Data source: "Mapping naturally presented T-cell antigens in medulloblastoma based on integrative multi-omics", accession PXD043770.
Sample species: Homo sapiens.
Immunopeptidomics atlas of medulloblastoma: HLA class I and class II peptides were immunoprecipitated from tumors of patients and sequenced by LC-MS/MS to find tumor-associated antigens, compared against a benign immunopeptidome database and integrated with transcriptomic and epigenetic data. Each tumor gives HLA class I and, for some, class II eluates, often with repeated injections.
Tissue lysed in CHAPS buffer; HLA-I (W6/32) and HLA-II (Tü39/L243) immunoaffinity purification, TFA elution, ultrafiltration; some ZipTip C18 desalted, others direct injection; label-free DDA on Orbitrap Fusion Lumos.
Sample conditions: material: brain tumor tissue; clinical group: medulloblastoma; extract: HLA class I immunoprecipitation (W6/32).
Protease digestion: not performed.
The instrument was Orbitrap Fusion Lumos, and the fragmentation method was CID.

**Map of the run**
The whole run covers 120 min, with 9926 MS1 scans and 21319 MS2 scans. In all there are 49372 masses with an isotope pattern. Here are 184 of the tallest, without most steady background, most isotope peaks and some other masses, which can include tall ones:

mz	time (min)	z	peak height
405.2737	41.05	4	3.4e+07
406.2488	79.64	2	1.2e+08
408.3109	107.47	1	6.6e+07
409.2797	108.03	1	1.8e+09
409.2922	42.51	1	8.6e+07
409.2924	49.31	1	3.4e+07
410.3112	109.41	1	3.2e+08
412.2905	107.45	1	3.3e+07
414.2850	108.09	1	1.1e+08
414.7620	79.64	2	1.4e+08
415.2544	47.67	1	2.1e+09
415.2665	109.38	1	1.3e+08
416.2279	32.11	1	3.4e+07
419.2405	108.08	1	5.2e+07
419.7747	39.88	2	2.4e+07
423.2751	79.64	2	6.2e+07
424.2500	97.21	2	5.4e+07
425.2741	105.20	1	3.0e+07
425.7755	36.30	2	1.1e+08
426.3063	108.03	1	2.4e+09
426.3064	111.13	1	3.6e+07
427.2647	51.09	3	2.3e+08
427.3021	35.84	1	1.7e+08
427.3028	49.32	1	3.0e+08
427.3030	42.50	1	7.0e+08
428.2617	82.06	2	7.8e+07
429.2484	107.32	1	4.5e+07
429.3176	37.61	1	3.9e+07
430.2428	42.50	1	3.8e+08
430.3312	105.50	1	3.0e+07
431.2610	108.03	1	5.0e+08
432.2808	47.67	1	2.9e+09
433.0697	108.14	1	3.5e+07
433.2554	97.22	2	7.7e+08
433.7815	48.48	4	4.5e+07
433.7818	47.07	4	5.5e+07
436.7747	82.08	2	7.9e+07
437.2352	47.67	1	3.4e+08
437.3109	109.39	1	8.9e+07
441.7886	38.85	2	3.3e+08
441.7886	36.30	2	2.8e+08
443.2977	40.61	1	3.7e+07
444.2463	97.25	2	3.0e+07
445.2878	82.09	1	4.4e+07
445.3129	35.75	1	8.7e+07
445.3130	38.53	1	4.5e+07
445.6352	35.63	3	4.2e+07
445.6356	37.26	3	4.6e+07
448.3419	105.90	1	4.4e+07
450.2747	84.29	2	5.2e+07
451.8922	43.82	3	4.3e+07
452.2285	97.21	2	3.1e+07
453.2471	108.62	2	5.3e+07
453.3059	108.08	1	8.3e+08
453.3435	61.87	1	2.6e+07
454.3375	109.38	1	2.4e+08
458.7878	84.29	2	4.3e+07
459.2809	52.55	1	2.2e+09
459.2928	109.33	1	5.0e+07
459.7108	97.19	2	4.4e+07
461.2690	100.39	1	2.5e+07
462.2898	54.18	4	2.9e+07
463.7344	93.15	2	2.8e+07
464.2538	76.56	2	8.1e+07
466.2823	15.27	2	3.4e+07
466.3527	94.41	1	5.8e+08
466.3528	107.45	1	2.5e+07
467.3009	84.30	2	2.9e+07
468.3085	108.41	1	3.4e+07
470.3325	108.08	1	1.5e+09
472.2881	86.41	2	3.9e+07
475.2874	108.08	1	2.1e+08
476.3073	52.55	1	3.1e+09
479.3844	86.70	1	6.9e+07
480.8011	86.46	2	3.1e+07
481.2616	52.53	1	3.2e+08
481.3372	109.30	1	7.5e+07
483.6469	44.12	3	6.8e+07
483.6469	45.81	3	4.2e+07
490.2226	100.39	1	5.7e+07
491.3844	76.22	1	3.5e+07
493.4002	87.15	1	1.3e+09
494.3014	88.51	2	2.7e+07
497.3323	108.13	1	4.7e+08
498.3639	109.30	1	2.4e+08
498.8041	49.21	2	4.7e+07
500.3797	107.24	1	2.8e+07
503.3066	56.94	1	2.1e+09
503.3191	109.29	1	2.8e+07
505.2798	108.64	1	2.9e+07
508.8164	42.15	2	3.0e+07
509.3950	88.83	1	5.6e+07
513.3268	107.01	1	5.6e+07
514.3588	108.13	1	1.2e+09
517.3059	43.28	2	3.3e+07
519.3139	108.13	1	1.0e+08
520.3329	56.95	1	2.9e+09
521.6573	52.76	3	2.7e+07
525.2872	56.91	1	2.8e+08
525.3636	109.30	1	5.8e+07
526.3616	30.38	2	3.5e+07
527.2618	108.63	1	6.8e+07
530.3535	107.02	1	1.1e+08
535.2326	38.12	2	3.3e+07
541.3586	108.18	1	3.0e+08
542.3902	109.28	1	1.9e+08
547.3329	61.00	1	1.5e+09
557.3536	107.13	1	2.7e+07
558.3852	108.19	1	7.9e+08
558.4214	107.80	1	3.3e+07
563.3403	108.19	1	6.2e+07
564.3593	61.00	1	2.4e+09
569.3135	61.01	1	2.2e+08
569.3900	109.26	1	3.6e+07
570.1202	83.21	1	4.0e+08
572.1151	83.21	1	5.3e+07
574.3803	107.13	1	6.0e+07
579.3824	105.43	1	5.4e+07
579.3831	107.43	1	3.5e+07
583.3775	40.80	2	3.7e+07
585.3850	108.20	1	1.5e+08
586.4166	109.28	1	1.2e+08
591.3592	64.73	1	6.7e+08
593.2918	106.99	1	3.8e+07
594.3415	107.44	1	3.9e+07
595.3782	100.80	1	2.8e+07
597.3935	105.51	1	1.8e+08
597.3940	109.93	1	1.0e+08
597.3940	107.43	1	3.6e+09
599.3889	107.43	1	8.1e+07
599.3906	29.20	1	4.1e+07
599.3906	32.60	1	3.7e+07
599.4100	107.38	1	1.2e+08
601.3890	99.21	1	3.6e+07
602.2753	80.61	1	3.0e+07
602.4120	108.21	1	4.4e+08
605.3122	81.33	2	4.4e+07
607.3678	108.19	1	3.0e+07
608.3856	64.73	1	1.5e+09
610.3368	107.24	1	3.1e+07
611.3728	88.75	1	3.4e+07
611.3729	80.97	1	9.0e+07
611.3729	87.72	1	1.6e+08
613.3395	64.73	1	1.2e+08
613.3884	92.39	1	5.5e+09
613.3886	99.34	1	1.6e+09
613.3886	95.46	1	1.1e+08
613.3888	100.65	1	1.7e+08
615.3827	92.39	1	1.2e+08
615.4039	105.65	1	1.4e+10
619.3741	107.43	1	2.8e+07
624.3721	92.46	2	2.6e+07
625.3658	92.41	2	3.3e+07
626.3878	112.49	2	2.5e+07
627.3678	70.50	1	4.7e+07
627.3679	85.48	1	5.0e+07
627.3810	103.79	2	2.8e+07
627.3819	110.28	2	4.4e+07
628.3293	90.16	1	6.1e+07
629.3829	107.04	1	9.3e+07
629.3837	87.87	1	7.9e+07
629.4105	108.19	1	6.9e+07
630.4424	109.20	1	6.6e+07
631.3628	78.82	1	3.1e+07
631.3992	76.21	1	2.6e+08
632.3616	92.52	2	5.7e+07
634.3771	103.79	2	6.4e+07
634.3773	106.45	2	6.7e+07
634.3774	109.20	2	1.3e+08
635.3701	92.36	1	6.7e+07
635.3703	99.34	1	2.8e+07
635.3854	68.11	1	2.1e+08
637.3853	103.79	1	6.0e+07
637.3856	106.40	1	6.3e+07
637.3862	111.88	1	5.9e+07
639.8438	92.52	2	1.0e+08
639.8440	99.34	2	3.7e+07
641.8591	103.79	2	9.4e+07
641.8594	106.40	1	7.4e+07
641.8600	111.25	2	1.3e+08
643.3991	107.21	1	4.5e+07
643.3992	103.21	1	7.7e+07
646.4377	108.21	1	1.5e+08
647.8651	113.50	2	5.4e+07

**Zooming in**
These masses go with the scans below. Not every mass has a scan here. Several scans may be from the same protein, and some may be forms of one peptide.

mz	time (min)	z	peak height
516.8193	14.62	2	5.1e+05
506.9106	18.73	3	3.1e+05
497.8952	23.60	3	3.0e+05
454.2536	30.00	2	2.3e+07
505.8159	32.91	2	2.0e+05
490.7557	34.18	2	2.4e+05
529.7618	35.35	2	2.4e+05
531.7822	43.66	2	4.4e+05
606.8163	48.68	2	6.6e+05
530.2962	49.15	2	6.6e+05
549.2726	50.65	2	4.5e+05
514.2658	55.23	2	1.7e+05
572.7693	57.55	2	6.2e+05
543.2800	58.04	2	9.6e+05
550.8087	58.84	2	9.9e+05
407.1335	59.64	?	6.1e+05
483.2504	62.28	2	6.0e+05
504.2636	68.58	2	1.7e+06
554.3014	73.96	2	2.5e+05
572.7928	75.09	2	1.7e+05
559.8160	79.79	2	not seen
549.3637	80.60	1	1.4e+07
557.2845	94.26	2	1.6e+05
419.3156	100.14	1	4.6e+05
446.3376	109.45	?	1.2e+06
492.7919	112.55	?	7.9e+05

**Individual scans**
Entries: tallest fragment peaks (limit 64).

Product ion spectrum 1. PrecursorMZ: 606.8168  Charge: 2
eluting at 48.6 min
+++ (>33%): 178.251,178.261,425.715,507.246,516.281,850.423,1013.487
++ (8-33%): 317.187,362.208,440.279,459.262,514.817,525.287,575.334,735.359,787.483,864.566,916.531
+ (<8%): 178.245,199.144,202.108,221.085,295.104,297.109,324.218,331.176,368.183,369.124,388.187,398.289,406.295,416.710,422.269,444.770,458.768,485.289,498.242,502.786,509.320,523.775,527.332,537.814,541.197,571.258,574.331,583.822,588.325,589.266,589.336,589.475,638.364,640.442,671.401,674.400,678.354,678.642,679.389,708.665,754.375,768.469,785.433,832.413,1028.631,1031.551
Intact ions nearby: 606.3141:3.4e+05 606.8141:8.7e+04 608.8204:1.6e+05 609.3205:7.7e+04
Peaks accounted for: 297.11 y(2) +DY, 398.29 b(3) +RLK, 527.33 b(4) +E, 674.40 b(5) +F, 787.48 b(6) +L, 916.53 b(7) +E, 458.77 b(7)++, 1031.55 b(8) +D, 516.28 b(8)++, 509.32 b(4)-H2O
Peptide: RLKEFLEDY, firm
Source protein: RNA-binding protein 25 (RBM25, P49756)

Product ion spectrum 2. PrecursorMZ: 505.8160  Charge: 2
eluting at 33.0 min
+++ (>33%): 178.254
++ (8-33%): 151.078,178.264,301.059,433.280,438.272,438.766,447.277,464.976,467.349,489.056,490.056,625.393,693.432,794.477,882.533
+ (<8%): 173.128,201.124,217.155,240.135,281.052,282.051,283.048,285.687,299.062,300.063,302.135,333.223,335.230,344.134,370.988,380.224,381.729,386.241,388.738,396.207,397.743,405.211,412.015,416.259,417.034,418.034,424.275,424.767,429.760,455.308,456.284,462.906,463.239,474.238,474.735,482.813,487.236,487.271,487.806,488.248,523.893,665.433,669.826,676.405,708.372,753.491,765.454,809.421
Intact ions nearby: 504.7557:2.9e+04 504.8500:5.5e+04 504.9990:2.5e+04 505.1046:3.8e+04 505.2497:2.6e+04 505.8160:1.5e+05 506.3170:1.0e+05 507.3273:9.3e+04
Peaks accounted for: 217.16 y(2) +VV, 625.39 y(6), 753.49 y(7) +K, 882.53 y(8) +E, 386.24 b(3) +KEK, 693.43 b(6) +PPI, 794.48 b(7) +T, 397.74 b(7)++, 447.28 b(8)++ +V, 240.14 b(2)-H2O, 676.41 b(6)-NH3, 388.74 b(7)-H2O++, 438.27 b(8)-H2O++, 438.77 b(8)-NH3++, 665.43 a(6)
Peptide: KEKPPITVV, firm
Source protein: Phosphoribosyl pyrophosphate synthase-associated protein 1 (PRPSAP1, Q14558) (or a close relative)

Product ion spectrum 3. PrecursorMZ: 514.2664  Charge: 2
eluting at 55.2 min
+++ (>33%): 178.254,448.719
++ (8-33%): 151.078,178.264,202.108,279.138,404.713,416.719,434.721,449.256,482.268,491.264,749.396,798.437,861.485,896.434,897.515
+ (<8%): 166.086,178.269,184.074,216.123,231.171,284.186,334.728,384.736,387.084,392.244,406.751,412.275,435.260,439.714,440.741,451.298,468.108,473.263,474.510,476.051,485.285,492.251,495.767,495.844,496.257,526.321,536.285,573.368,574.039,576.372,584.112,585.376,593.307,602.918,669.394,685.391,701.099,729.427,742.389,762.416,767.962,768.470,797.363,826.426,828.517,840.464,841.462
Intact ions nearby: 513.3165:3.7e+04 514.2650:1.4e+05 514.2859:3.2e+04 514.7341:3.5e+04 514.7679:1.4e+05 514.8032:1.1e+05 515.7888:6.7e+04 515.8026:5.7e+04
Peaks accounted for: 279.14 y(2) +M[Oxidation]L, 492.25 y(5) +GGV, 742.39 y(7) +HI, 841.46 y(8) +V, 536.29 b(5), 593.31 b(6) +G, 749.40 b(8) +GV, 896.43 b(9) +M[Oxidation], 448.72 b(9)++, 439.71 b(9)-H2O++, 482.27 precursor-CH4SO++
Peptide: GEVHIGGVM[Oxidation]L, firm
Source protein: Fermitin family homolog 2 (FERMT2, Q96AC1)
Likely co-fragmented peptide: VSNKYGLVF [z=2] - 166.09 y(1), 435.26 y(4), 762.42 b(7), 840.46 y(7), 861.49 b(8)

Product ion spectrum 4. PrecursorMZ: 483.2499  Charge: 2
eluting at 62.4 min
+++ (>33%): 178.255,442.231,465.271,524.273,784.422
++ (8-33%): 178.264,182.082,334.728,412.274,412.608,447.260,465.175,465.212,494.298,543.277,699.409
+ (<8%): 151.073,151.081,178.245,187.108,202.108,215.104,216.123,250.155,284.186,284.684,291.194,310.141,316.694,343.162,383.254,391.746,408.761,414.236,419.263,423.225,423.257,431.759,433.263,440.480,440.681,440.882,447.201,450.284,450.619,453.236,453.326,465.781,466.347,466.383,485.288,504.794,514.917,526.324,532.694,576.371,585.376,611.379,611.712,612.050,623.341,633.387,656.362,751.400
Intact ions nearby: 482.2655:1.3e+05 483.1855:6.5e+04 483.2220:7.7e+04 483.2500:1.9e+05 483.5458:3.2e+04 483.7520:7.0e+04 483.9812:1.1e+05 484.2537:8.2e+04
Peaks accounted for: 182.08 y(1) +Y, 310.14 y(2) +Q, 423.23 y(3) +L, 524.27 y(4) +T, 623.34 y(5) +V, 751.40 y(7) +GA, 215.10 b(2) +DV, 343.16 b(4) +GA, 442.23 b(5) +V, 543.28 b(6) +T, 656.36 b(7) +L, 784.42 b(8) +Q, 187.11 a(2), 414.24 a(5)
Peptide: DVGAVTLQY, firm
Source protein: SCY1-like protein 2 (SCYL2, Q6P3W7)

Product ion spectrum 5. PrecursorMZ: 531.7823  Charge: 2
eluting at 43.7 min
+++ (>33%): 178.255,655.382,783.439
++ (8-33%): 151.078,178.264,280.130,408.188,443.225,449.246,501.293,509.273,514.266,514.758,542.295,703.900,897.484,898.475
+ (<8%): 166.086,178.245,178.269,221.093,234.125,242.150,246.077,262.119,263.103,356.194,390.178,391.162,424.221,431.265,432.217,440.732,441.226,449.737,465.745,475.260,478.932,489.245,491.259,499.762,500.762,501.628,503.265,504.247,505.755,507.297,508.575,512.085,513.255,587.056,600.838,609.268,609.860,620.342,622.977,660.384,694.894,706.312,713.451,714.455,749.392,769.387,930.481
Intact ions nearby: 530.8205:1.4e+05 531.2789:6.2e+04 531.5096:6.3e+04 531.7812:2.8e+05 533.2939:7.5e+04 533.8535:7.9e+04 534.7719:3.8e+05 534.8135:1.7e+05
Peaks accounted for: 166.09 y(1) +F, 280.13 y(2) +N, 408.19 y(3) +Q, 620.34 y(5) +VL, 749.39 y(6) +E, 443.23 b(4), 542.30 b(5) +V, 655.38 b(6) +L, 783.44 b(7) +Q, 897.48 b(8) +N, 449.25 b(8)++, 262.12 y(2)-H2O, 263.10 y(2)-NH3, 390.18 y(3)-H2O, 391.16 y(3)-NH3, 503.27 y(4)-H2O, 504.25 y(4)-NH3, 440.73 b(8)-NH3++, 242.15 int LQ, 356.19 int LQN
Peptide: KANEVLQNF, firm
Source protein: Guanylate-binding protein 4 (GBP4, Q96PP9)

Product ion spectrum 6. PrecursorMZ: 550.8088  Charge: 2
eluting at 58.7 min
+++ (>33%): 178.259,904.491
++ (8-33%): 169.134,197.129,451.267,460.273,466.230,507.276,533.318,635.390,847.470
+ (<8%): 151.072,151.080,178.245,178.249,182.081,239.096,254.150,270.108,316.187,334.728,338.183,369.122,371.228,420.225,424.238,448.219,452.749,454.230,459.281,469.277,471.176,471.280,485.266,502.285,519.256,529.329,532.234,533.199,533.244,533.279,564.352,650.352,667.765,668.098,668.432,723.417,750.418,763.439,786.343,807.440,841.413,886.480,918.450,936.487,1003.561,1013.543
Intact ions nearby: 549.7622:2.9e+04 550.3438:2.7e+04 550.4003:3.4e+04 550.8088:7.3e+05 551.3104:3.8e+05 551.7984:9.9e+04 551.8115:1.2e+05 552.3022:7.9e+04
Peaks accounted for: 182.08 y(1) +Y, 338.18 y(2) +R, 451.27 y(3) +L, 564.35 y(4) +I, 635.39 y(5) +A, 750.42 y(6) +D, 847.47 y(7) +P, 424.24 y(7)++, 904.49 y(8) +G, 452.75 y(8)++, 1003.56 y(9) +V, 502.29 y(9)++, 197.13 b(2) +PV, 254.15 b(3) +G, 466.23 b(5) +PD, 650.35 b(7) +AI, 763.44 b(8) +L, 460.27 b(9)++ +R, 886.48 y(8)-H2O, 448.22 b(5)-H2O, 519.26 b(6)-H2O, 169.13 a(2), 270.11 int GPD
Peptide: PVGPDAILRY, firm
Source protein: Large proline-rich protein BAG6 (BAG6, P46379)

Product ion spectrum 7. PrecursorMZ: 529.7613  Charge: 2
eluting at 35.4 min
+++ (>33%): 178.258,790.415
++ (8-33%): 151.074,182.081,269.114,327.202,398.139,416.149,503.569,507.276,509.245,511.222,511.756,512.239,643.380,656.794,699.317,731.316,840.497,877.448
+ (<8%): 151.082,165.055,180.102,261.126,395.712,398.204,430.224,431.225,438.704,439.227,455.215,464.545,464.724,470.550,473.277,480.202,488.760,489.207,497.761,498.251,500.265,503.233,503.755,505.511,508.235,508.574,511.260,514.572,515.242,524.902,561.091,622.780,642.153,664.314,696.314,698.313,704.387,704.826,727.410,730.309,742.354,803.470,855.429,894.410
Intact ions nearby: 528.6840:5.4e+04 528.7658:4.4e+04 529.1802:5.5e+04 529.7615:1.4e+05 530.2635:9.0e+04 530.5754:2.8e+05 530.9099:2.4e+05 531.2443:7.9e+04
Peaks accounted for: 182.08 y(1) +Y, 269.11 y(2) +S, 515.24 y(4) +VF, 790.42 b(7), 877.45 b(8) +S
Peptide: QTQSVVFSY, tentative
Source protein: Collagen alpha-1(IX) chain (COL9A1, P20849), if the peptide is right

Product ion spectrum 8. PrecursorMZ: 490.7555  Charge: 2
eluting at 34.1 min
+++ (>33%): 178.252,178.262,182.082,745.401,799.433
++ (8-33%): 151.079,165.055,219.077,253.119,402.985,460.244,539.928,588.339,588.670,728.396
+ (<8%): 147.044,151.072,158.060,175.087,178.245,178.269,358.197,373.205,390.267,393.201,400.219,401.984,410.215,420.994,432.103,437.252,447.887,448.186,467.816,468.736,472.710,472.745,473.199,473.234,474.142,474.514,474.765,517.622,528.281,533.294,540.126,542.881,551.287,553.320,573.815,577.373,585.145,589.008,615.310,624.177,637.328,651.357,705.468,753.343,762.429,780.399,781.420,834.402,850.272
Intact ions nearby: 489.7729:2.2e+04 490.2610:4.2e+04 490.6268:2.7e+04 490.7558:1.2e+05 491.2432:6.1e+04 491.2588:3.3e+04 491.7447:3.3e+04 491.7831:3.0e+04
Peaks accounted for: 182.08 y(1) +Y, 253.12 y(2) +A, 753.34 y(7), 400.22 b(4), 528.28 b(5) +Q, 615.31 b(6) +S, 728.40 b(7) +L, 799.43 b(8) +A, 834.40 y(8)-H2O, 781.42 b(8)-H2O
Peptide: KVGDQSLAY, good
Source protein: F-box/LRR-repeat protein 14 (FBXL14, Q8N1E6)

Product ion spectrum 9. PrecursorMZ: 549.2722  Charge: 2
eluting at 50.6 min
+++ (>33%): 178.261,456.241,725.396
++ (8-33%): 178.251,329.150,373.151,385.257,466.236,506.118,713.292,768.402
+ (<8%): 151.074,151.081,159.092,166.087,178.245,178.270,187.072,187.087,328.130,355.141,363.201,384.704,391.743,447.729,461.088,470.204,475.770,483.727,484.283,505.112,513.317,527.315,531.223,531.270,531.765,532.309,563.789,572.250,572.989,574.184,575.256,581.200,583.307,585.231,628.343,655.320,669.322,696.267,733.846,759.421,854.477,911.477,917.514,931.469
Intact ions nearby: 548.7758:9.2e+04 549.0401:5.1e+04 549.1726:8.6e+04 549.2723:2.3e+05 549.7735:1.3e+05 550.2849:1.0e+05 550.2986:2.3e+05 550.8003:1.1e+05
Peaks accounted for: 385.26 y(3) +PRI, 513.32 y(4) +Q, 628.34 y(5) +D, 725.40 y(6) +P, 363.20 y(6)++, 911.48 y(7) +W, 456.24 y(7)++, 187.07 b(2) +GE, 373.15 b(3) +W, 470.20 b(4) +P, 585.23 b(5) +D, 713.29 b(6) +Q, 483.73 b(8)++ +PR, 447.73 y(7)-NH3++, 355.14 b(3)-H2O, 696.27 b(6)-NH3, 159.09 imm(W)
Peptide: GEWPDQPRI, firm
Source protein: Lysine-specific demethylase RSBN1L (RSBN1L, Q6PCB5)

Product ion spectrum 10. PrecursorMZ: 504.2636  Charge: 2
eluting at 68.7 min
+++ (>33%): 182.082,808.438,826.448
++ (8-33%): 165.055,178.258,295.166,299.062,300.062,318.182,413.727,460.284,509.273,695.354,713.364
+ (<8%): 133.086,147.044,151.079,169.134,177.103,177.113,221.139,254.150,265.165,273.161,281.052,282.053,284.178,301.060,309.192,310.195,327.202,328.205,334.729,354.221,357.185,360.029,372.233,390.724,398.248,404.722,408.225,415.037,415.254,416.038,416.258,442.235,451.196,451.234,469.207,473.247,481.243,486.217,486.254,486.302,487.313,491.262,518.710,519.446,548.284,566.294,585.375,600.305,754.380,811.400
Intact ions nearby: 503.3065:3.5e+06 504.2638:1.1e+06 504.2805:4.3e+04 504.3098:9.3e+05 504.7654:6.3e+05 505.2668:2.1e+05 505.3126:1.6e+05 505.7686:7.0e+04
Peaks accounted for: 182.08 y(1) +Y, 295.17 y(2) +L, 442.24 y(3) +F, 600.31 y(5) +TG, 754.38 y(7) +PG, 811.40 y(8) +G, 254.15 b(3) +PVG, 408.23 b(5) +PG, 509.27 b(6) +T, 566.29 b(7) +G, 713.36 b(8) +F, 826.45 b(9) +L, 481.24 y(4)-H2O, 491.26 b(6)-H2O, 548.28 b(7)-H2O, 695.35 b(8)-H2O, 808.44 b(9)-H2O, 169.13 a(2), 318.18 int GFL
Peptide: PVGPGTGFLY, firm
Source protein: Derlin-1 (DERL1, Q9BUN8)

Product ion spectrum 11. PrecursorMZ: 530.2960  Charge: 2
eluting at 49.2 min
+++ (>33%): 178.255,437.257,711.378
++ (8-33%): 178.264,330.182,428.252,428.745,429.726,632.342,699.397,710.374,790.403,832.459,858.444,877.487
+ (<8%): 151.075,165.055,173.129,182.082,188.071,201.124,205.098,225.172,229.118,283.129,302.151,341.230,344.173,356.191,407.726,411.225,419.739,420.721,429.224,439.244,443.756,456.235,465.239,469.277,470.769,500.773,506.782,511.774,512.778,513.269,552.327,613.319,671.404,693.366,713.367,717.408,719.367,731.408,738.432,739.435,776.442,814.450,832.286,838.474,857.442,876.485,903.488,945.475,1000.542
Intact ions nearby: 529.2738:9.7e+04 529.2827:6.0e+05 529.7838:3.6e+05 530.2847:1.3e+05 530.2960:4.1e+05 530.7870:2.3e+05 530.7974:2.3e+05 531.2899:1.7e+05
Peaks accounted for: 205.10 y(1) +W, 719.37 y(5), 790.40 y(6) +A, 903.49 y(7) +L, 341.23 b(3) +RLA, 552.33 b(5) +PN, 699.40 b(6) +F, 428.25 b(7)++ +R, 344.17 y(2)-NH3, 838.47 b(7)-NH3, 419.74 b(7)-NH3++, 671.40 a(6)
Peptide: RLAPNFRW, good
Source protein: Protein BEX3 (BEX3, Q00994)
Likely co-fragmented peptide: LSFPTTKTY [z=2] - 182.08 y(1), 201.12 b(2), 283.13 y(2), 411.23 y(3), 613.32 y(5), 710.37 y(6), 857.44 y(7), 876.49 b(8)

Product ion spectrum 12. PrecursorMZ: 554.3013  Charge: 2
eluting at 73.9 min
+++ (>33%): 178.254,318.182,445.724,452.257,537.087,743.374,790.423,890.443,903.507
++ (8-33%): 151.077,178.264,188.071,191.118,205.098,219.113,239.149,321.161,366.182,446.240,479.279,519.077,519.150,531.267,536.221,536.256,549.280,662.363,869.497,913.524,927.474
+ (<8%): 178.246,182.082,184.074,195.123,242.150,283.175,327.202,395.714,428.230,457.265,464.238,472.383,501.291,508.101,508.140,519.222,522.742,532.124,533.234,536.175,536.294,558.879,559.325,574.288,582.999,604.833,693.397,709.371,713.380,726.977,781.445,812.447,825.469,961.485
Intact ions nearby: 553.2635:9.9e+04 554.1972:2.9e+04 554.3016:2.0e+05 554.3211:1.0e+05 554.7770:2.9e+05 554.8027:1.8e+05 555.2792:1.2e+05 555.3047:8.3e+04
Peaks accounted for: 205.10 y(1) +W, 318.18 y(2) +L, 446.24 y(3) +Q, 559.33 y(4) +L, 549.28 b(6), 662.36 b(7) +L, 790.42 b(8) +Q, 395.71 b(8)++, 903.51 b(9) +L, 452.26 b(9)++, 428.23 y(3)-H2O, 531.27 b(6)-H2O
Peptide: HSGPGLLQLW, good
Source protein: General transcription factor 3C polypeptide 2 (GTF3C2, Q8WUA4)
Likely co-fragmented peptide: FAFPLHVDY [z=2] - 182.08 y(1), 219.11 b(2), 366.18 b(3), 533.23 y(4), 713.38 b(6), 743.37 y(6), 812.45 b(7), 890.44 y(7), 927.47 b(8), 961.49 y(8)

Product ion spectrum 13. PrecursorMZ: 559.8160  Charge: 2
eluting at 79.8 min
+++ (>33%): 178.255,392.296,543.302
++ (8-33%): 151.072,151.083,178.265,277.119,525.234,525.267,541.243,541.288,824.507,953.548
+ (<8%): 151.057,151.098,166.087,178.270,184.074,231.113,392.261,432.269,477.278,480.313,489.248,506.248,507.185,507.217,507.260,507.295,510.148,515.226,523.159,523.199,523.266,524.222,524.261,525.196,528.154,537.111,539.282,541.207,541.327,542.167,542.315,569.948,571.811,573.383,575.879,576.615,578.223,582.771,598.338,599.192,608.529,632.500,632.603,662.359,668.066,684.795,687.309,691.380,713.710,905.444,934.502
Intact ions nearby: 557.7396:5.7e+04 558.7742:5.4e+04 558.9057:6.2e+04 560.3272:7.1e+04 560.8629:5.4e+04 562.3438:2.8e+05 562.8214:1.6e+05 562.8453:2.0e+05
Peaks accounted for: 166.09 y(1) +F, 934.50 y(7), 598.34 b(5), 824.51 b(7) +LI, 953.55 b(8) +E, 477.28 b(8)++, 277.12 y(2)-H2O
Peptide: LAYIHLIEF, good
Source protein: Zinc finger C3H1 domain-containing protein (ZFC3H1, O60293)

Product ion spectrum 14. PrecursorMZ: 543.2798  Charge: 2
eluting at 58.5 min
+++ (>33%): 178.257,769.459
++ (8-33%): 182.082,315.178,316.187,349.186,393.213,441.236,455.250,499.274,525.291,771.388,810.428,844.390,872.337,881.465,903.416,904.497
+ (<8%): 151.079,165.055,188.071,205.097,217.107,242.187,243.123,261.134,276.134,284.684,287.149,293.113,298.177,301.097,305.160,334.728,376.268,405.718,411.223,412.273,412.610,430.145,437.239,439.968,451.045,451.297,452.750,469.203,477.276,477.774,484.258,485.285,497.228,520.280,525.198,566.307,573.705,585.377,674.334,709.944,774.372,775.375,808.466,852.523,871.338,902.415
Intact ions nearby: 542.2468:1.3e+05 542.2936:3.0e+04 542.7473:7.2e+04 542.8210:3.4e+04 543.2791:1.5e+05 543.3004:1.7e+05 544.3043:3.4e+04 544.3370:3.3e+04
Peaks accounted for: 205.10 y(1) +W, 276.13 y(2) +A, 674.33 y(6), 771.39 y(7) +P, 315.18 b(3) +RSA, 566.31 b(6) +PPG, 810.43 b(8) +PF, 405.72 b(8)++, 881.47 b(9) +A, 441.24 b(9)++
Peptide: RSAPPGPFAW, firm
Source protein: Cytochrome P450 1B1 (CYP1B1, Q16678)

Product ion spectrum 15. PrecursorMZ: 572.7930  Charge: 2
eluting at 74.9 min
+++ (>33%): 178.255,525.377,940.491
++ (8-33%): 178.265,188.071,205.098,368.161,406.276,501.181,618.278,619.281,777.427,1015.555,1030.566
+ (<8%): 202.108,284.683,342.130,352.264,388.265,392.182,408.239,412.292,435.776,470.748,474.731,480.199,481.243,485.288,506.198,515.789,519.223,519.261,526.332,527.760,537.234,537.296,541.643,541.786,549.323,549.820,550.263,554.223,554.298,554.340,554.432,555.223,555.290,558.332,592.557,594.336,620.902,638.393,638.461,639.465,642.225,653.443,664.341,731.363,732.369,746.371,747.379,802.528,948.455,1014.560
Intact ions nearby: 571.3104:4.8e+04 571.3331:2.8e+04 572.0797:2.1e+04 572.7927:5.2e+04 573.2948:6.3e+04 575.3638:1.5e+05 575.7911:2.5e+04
Peaks accounted for: 205.10 y(1) +W, 368.16 y(2) +Y, 481.24 y(3) +L, 594.34 y(4) +L, 664.34 b(6), 777.43 b(7) +L, 940.49 b(8) +Y, 470.75 b(8)++
Peptide: HADINLLYW, good
Source protein: DNA (cytosine-5)-methyltransferase 1 (DNMT1, P26358)

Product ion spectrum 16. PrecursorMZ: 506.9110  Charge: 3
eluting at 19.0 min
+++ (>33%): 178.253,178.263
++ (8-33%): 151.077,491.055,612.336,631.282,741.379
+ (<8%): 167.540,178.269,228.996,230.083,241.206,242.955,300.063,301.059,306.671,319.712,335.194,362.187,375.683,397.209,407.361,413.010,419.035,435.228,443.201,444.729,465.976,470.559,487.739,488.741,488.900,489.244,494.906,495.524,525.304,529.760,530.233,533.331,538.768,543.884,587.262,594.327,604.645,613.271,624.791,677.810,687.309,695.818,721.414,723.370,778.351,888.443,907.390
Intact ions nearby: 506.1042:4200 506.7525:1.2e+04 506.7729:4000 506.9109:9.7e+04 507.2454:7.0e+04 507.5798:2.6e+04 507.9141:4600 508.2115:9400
Peaks accounted for: 397.21 y(3) +SYK, 525.30 y(4) +K, 612.34 y(5) +S, 306.67 y(5)++, 741.38 y(6) +E, 888.44 y(7) +F, 444.73 y(7)++, 538.77 y(9)++ +ST, 624.79 y(11)++ +GD, 443.20 b(4), 530.23 b(5) +S, 631.28 b(6) +T, 778.35 b(7) +F, 907.39 b(8) +E, 594.33 y(5)-H2O, 723.37 y(6)-H2O, 362.19 y(6)-H2O++, 529.76 y(9)-H2O++, 613.27 b(6)-H2O, 677.81 b(12)-H2O++
Peptide: NRGDSTFESKSYK, firm
Source protein: Fibrinogen alpha chain (FGA, P02671)

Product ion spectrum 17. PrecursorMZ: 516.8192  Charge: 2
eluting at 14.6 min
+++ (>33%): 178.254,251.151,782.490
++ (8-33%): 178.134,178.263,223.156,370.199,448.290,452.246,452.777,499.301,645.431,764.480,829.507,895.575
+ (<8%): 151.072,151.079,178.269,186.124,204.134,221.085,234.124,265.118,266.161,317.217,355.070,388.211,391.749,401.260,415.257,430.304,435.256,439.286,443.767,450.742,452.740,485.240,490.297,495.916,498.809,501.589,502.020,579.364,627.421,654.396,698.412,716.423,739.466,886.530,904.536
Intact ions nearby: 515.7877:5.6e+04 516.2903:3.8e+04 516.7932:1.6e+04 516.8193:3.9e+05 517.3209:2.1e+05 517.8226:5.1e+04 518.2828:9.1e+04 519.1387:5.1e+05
Peaks accounted for: 204.13 y(2) +GK, 317.22 y(3) +I, 430.30 y(4) +L, 645.43 y(6) +KS, 782.49 y(7) +H, 391.75 y(7)++, 895.58 y(8) +I, 448.29 y(8)++, 251.15 b(2) +HI, 388.21 b(3) +H, 716.42 b(6) +KSL, 829.51 b(7) +I, 415.26 b(7)++, 886.53 b(8) +G, 443.77 b(8)++, 186.12 y(2)-H2O, 627.42 y(6)-H2O, 764.48 y(7)-H2O, 439.29 y(8)-H2O++, 370.20 b(3)-H2O, 698.41 b(6)-H2O, 435.26 b(8)-NH3++, 223.16 a(2), 266.16 int HK
Peptide: HIHKSLIGK, firm
Source protein: Histone H2A.Z (H2AZ1, P0C0S5) (or a close relative)

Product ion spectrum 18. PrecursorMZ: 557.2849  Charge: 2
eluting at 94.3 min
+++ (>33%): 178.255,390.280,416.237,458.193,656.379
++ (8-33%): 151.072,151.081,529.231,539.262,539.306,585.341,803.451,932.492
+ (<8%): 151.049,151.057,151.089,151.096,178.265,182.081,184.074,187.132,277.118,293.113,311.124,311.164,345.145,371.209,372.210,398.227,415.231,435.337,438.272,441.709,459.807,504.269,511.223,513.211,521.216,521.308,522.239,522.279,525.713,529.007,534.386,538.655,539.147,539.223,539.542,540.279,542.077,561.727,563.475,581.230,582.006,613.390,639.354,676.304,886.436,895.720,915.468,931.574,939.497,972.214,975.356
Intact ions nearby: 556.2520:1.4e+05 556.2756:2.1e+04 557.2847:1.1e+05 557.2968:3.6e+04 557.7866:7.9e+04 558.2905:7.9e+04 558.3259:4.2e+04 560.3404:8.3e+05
Peaks accounted for: 182.08 y(1) +Y, 311.12 y(2) +E, 458.19 y(3) +F, 529.23 y(4) +A, 676.30 y(5) +F, 886.44 y(7) +PL, 438.27 b(4), 585.34 b(5) +F, 656.38 b(6) +A, 803.45 b(7) +F, 932.49 b(8) +E, 293.11 y(2)-H2O, 511.22 y(4)-H2O, 639.35 b(6)-NH3, 915.47 b(8)-NH3
Peptide: NLPLFAFEY, firm
Source protein: Phosphatidylinositol-3,5-bisphosphate 3-phosphatase MTMR2 (MTMR2, Q13614)

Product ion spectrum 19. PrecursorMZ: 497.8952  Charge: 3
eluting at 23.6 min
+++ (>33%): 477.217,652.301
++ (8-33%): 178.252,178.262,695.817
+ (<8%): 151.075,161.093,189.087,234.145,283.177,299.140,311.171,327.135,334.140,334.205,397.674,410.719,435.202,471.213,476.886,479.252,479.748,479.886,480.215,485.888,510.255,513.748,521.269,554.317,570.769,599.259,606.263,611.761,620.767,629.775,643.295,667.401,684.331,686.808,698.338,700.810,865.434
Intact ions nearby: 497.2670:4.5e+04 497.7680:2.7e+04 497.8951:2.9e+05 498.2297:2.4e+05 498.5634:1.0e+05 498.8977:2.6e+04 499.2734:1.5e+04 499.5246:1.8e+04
Peaks accounted for: 234.15 y(2) +SK, 510.26 y(4) +FE, 698.34 y(6) +ST, 513.75 y(9)++ +RGD, 570.77 y(10)++ +N, 652.30 y(11)++ +Y, 435.20 y(11)+++, 695.82 y(12)++ +S, 189.09 b(2) +TS, 397.67 b(7)++, 629.78 b(11)++, 643.30 y(11)-H2O++, 686.81 y(12)-H2O++, 334.14 b(3)-H2O, 620.77 b(11)-H2O++, 161.09 a(2)
Peptide: TSYNRGDSTFESK, firm
Source protein: Fibrinogen alpha chain (FGA, P02671)

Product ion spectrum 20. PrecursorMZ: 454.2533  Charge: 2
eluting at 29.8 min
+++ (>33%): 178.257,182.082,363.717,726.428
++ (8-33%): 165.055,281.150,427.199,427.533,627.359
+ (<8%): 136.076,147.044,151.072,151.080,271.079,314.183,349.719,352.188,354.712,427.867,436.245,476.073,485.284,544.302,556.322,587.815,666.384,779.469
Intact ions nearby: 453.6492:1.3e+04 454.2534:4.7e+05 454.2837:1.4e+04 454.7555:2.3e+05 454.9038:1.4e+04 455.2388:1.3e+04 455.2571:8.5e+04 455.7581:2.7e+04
Peaks accounted for: 182.08 y(1) +Y, 281.15 y(2) +V, 352.19 y(3) +A, 485.28 b(5), 556.32 b(6) +A, 627.36 b(7) +A, 314.18 b(7)++, 726.43 b(8) +V, 363.72 b(8)++, 354.71 b(8)-H2O++, 136.08 imm(Y)
Peptide: RVGATAAVY, firm
Source protein: Histone H2A.Z (H2AZ1, P0C0S5) (or a close relative)

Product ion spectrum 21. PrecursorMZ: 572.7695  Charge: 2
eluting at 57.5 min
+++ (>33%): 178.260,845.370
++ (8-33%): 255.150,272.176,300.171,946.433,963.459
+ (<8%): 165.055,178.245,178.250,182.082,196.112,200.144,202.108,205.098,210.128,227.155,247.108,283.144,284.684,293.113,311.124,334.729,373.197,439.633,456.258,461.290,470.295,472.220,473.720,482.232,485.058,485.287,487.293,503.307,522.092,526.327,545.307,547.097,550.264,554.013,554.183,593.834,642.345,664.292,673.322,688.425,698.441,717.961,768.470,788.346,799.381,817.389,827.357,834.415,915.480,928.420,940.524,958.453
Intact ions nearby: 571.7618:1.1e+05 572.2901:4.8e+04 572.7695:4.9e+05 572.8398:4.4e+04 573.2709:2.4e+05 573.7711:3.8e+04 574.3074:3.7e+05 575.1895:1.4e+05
Peaks accounted for: 182.08 y(1) +Y, 311.12 y(2) +E, 673.32 y(5) +KSF, 788.35 y(6) +D, 845.37 y(7) +G, 958.45 y(8) +I, 300.17 b(2) +WI, 472.22 b(4) +GD, 834.42 b(7) +KSF, 963.46 b(8) +E, 482.23 b(8)++, 293.11 y(2)-H2O, 827.36 y(7)-H2O, 817.39 b(7)-NH3, 946.43 b(8)-NH3, 473.72 b(8)-NH3++, 272.18 a(2)
Peptide: WIGDKSFEY, firm
Source protein: Zinc finger protein 121 (ZNF121, P58317)

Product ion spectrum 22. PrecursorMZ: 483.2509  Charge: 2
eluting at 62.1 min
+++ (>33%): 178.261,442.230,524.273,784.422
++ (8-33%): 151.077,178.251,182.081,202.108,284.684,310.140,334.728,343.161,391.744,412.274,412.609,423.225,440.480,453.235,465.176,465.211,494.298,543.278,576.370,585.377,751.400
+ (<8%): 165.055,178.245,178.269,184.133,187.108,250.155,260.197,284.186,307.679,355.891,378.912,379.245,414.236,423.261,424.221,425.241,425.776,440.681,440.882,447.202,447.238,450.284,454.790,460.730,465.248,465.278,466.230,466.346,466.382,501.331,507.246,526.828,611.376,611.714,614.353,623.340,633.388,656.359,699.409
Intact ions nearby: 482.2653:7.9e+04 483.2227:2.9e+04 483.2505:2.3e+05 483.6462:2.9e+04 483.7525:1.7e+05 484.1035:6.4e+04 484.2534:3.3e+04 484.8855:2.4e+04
Same precursor as scan 4 and at about the same time. Shared peaks include scan 4's b(7), b(8), y(1), y(2), y(3), y(4), y(5) and y(7).
Peaks accounted for: 182.08 y(1) +Y, 310.14 y(2) +Q, 423.23 y(3) +L, 524.27 y(4) +T, 623.34 y(5) +V, 751.40 y(7) +GA, 343.16 b(4), 442.23 b(5) +V, 543.28 b(6) +T, 656.36 b(7) +L, 784.42 b(8) +Q, 507.25 y(4)-NH3, 424.22 b(5)-H2O, 187.11 a(2), 414.24 a(5)
Peptide: DVGAVTLQY, firm
Source protein: SCY1-like protein 2 (SCYL2, Q6P3W7)

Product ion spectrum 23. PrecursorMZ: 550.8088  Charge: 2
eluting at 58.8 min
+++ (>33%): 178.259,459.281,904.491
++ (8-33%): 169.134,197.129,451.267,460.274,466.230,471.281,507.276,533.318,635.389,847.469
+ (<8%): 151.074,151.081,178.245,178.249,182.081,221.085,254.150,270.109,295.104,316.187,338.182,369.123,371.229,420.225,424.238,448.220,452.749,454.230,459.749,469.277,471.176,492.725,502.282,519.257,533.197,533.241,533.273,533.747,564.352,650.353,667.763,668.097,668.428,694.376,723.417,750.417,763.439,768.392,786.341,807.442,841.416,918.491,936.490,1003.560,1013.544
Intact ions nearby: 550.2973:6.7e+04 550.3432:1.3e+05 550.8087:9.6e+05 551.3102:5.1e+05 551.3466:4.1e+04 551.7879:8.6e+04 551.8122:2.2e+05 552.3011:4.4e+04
The same precursor as scan 6 and at about the same time. The peaks in common include scan 6's y(5), y(6), y(7), y(7)++, y(8), y(8)++, y(9) and y(9)++.
Peaks accounted for: 182.08 y(1) +Y, 338.18 y(2) +R, 451.27 y(3) +L, 564.35 y(4) +I, 635.39 y(5) +A, 750.42 y(6) +D, 847.47 y(7) +P, 424.24 y(7)++, 904.49 y(8) +G, 452.75 y(8)++, 1003.56 y(9) +V, 502.28 y(9)++, 197.13 b(2) +PV, 254.15 b(3) +G, 466.23 b(5) +PD, 650.35 b(7) +AI, 763.44 b(8) +L, 460.27 b(9)++ +R, 448.22 b(5)-H2O, 519.26 b(6)-H2O, 169.13 a(2), 270.11 int GPD
Peptide: PVGPDAILRY, firm
Source protein: Large proline-rich protein BAG6 (BAG6, P46379)
Likely co-fragmented peptide: FIM[Oxidation]GKTIEF [z=2] - 694.38 y(6), 807.44 b(7), 841.42 y(7), 936.49 b(8)

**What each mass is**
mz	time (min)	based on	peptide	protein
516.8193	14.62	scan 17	HIHKSLIGK	H2AZ1 (or a close relative)
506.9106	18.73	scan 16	NRGDSTFESKSYK	FGA
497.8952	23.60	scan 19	TSYNRGDSTFESK	FGA
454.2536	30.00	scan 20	RVGATAAVY	H2AZ1 (or a close relative)
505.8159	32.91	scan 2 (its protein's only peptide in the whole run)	KEKPPITVV	PRPSAP1 (or a close relative) (rests on one peptide)
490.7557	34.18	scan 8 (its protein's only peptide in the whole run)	KVGDQSLAY	FBXL14 (rests on one peptide)
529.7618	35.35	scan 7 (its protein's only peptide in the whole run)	QTQSVVFSY (only a guess)	COL9A1, if the peptide is right (rests on one peptide)
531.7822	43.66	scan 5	KANEVLQNF	GBP4
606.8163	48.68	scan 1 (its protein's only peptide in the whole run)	RLKEFLEDY	RBM25 (rests on one peptide)
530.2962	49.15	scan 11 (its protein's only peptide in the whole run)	RLAPNFRW	BEX3 (rests on one peptide)
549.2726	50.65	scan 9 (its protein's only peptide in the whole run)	GEWPDQPRI	RSBN1L (rests on one peptide)
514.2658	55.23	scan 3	GEVHIGGVM[Oxidation]L	FERMT2
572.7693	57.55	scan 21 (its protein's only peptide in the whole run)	WIGDKSFEY	ZNF121 (rests on one peptide)
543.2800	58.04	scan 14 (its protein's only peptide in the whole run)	RSAPPGPFAW	CYP1B1 (rests on one peptide)
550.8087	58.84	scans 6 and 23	PVGPDAILRY	BAG6
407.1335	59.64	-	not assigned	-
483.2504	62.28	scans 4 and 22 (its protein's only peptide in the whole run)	DVGAVTLQY	SCYL2 (rests on one peptide)
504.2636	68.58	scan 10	PVGPGTGFLY	DERL1
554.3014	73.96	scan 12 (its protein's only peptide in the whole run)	HSGPGLLQLW	GTF3C2 (rests on one peptide)
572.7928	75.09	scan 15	HADINLLYW	DNMT1
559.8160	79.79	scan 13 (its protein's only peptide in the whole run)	LAYIHLIEF	ZFC3H1 (rests on one peptide)
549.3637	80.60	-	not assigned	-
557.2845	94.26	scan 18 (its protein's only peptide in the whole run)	NLPLFAFEY	MTMR2 (rests on one peptide)
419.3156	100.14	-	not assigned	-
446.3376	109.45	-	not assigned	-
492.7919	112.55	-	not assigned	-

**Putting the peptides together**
- Scans 16 and 19: 2 peptides of Fibrinogen alpha chain (FGA, P02671). These scans cover residues 587-602 of its 866 residues.
- Scans 17 and 20: 2 peptides of Histone H2A.Z (H2AZ1, P0C0S5). These scans cover residues 46-54 and 113-121 of its 128 residues. Each could also come from a close relative.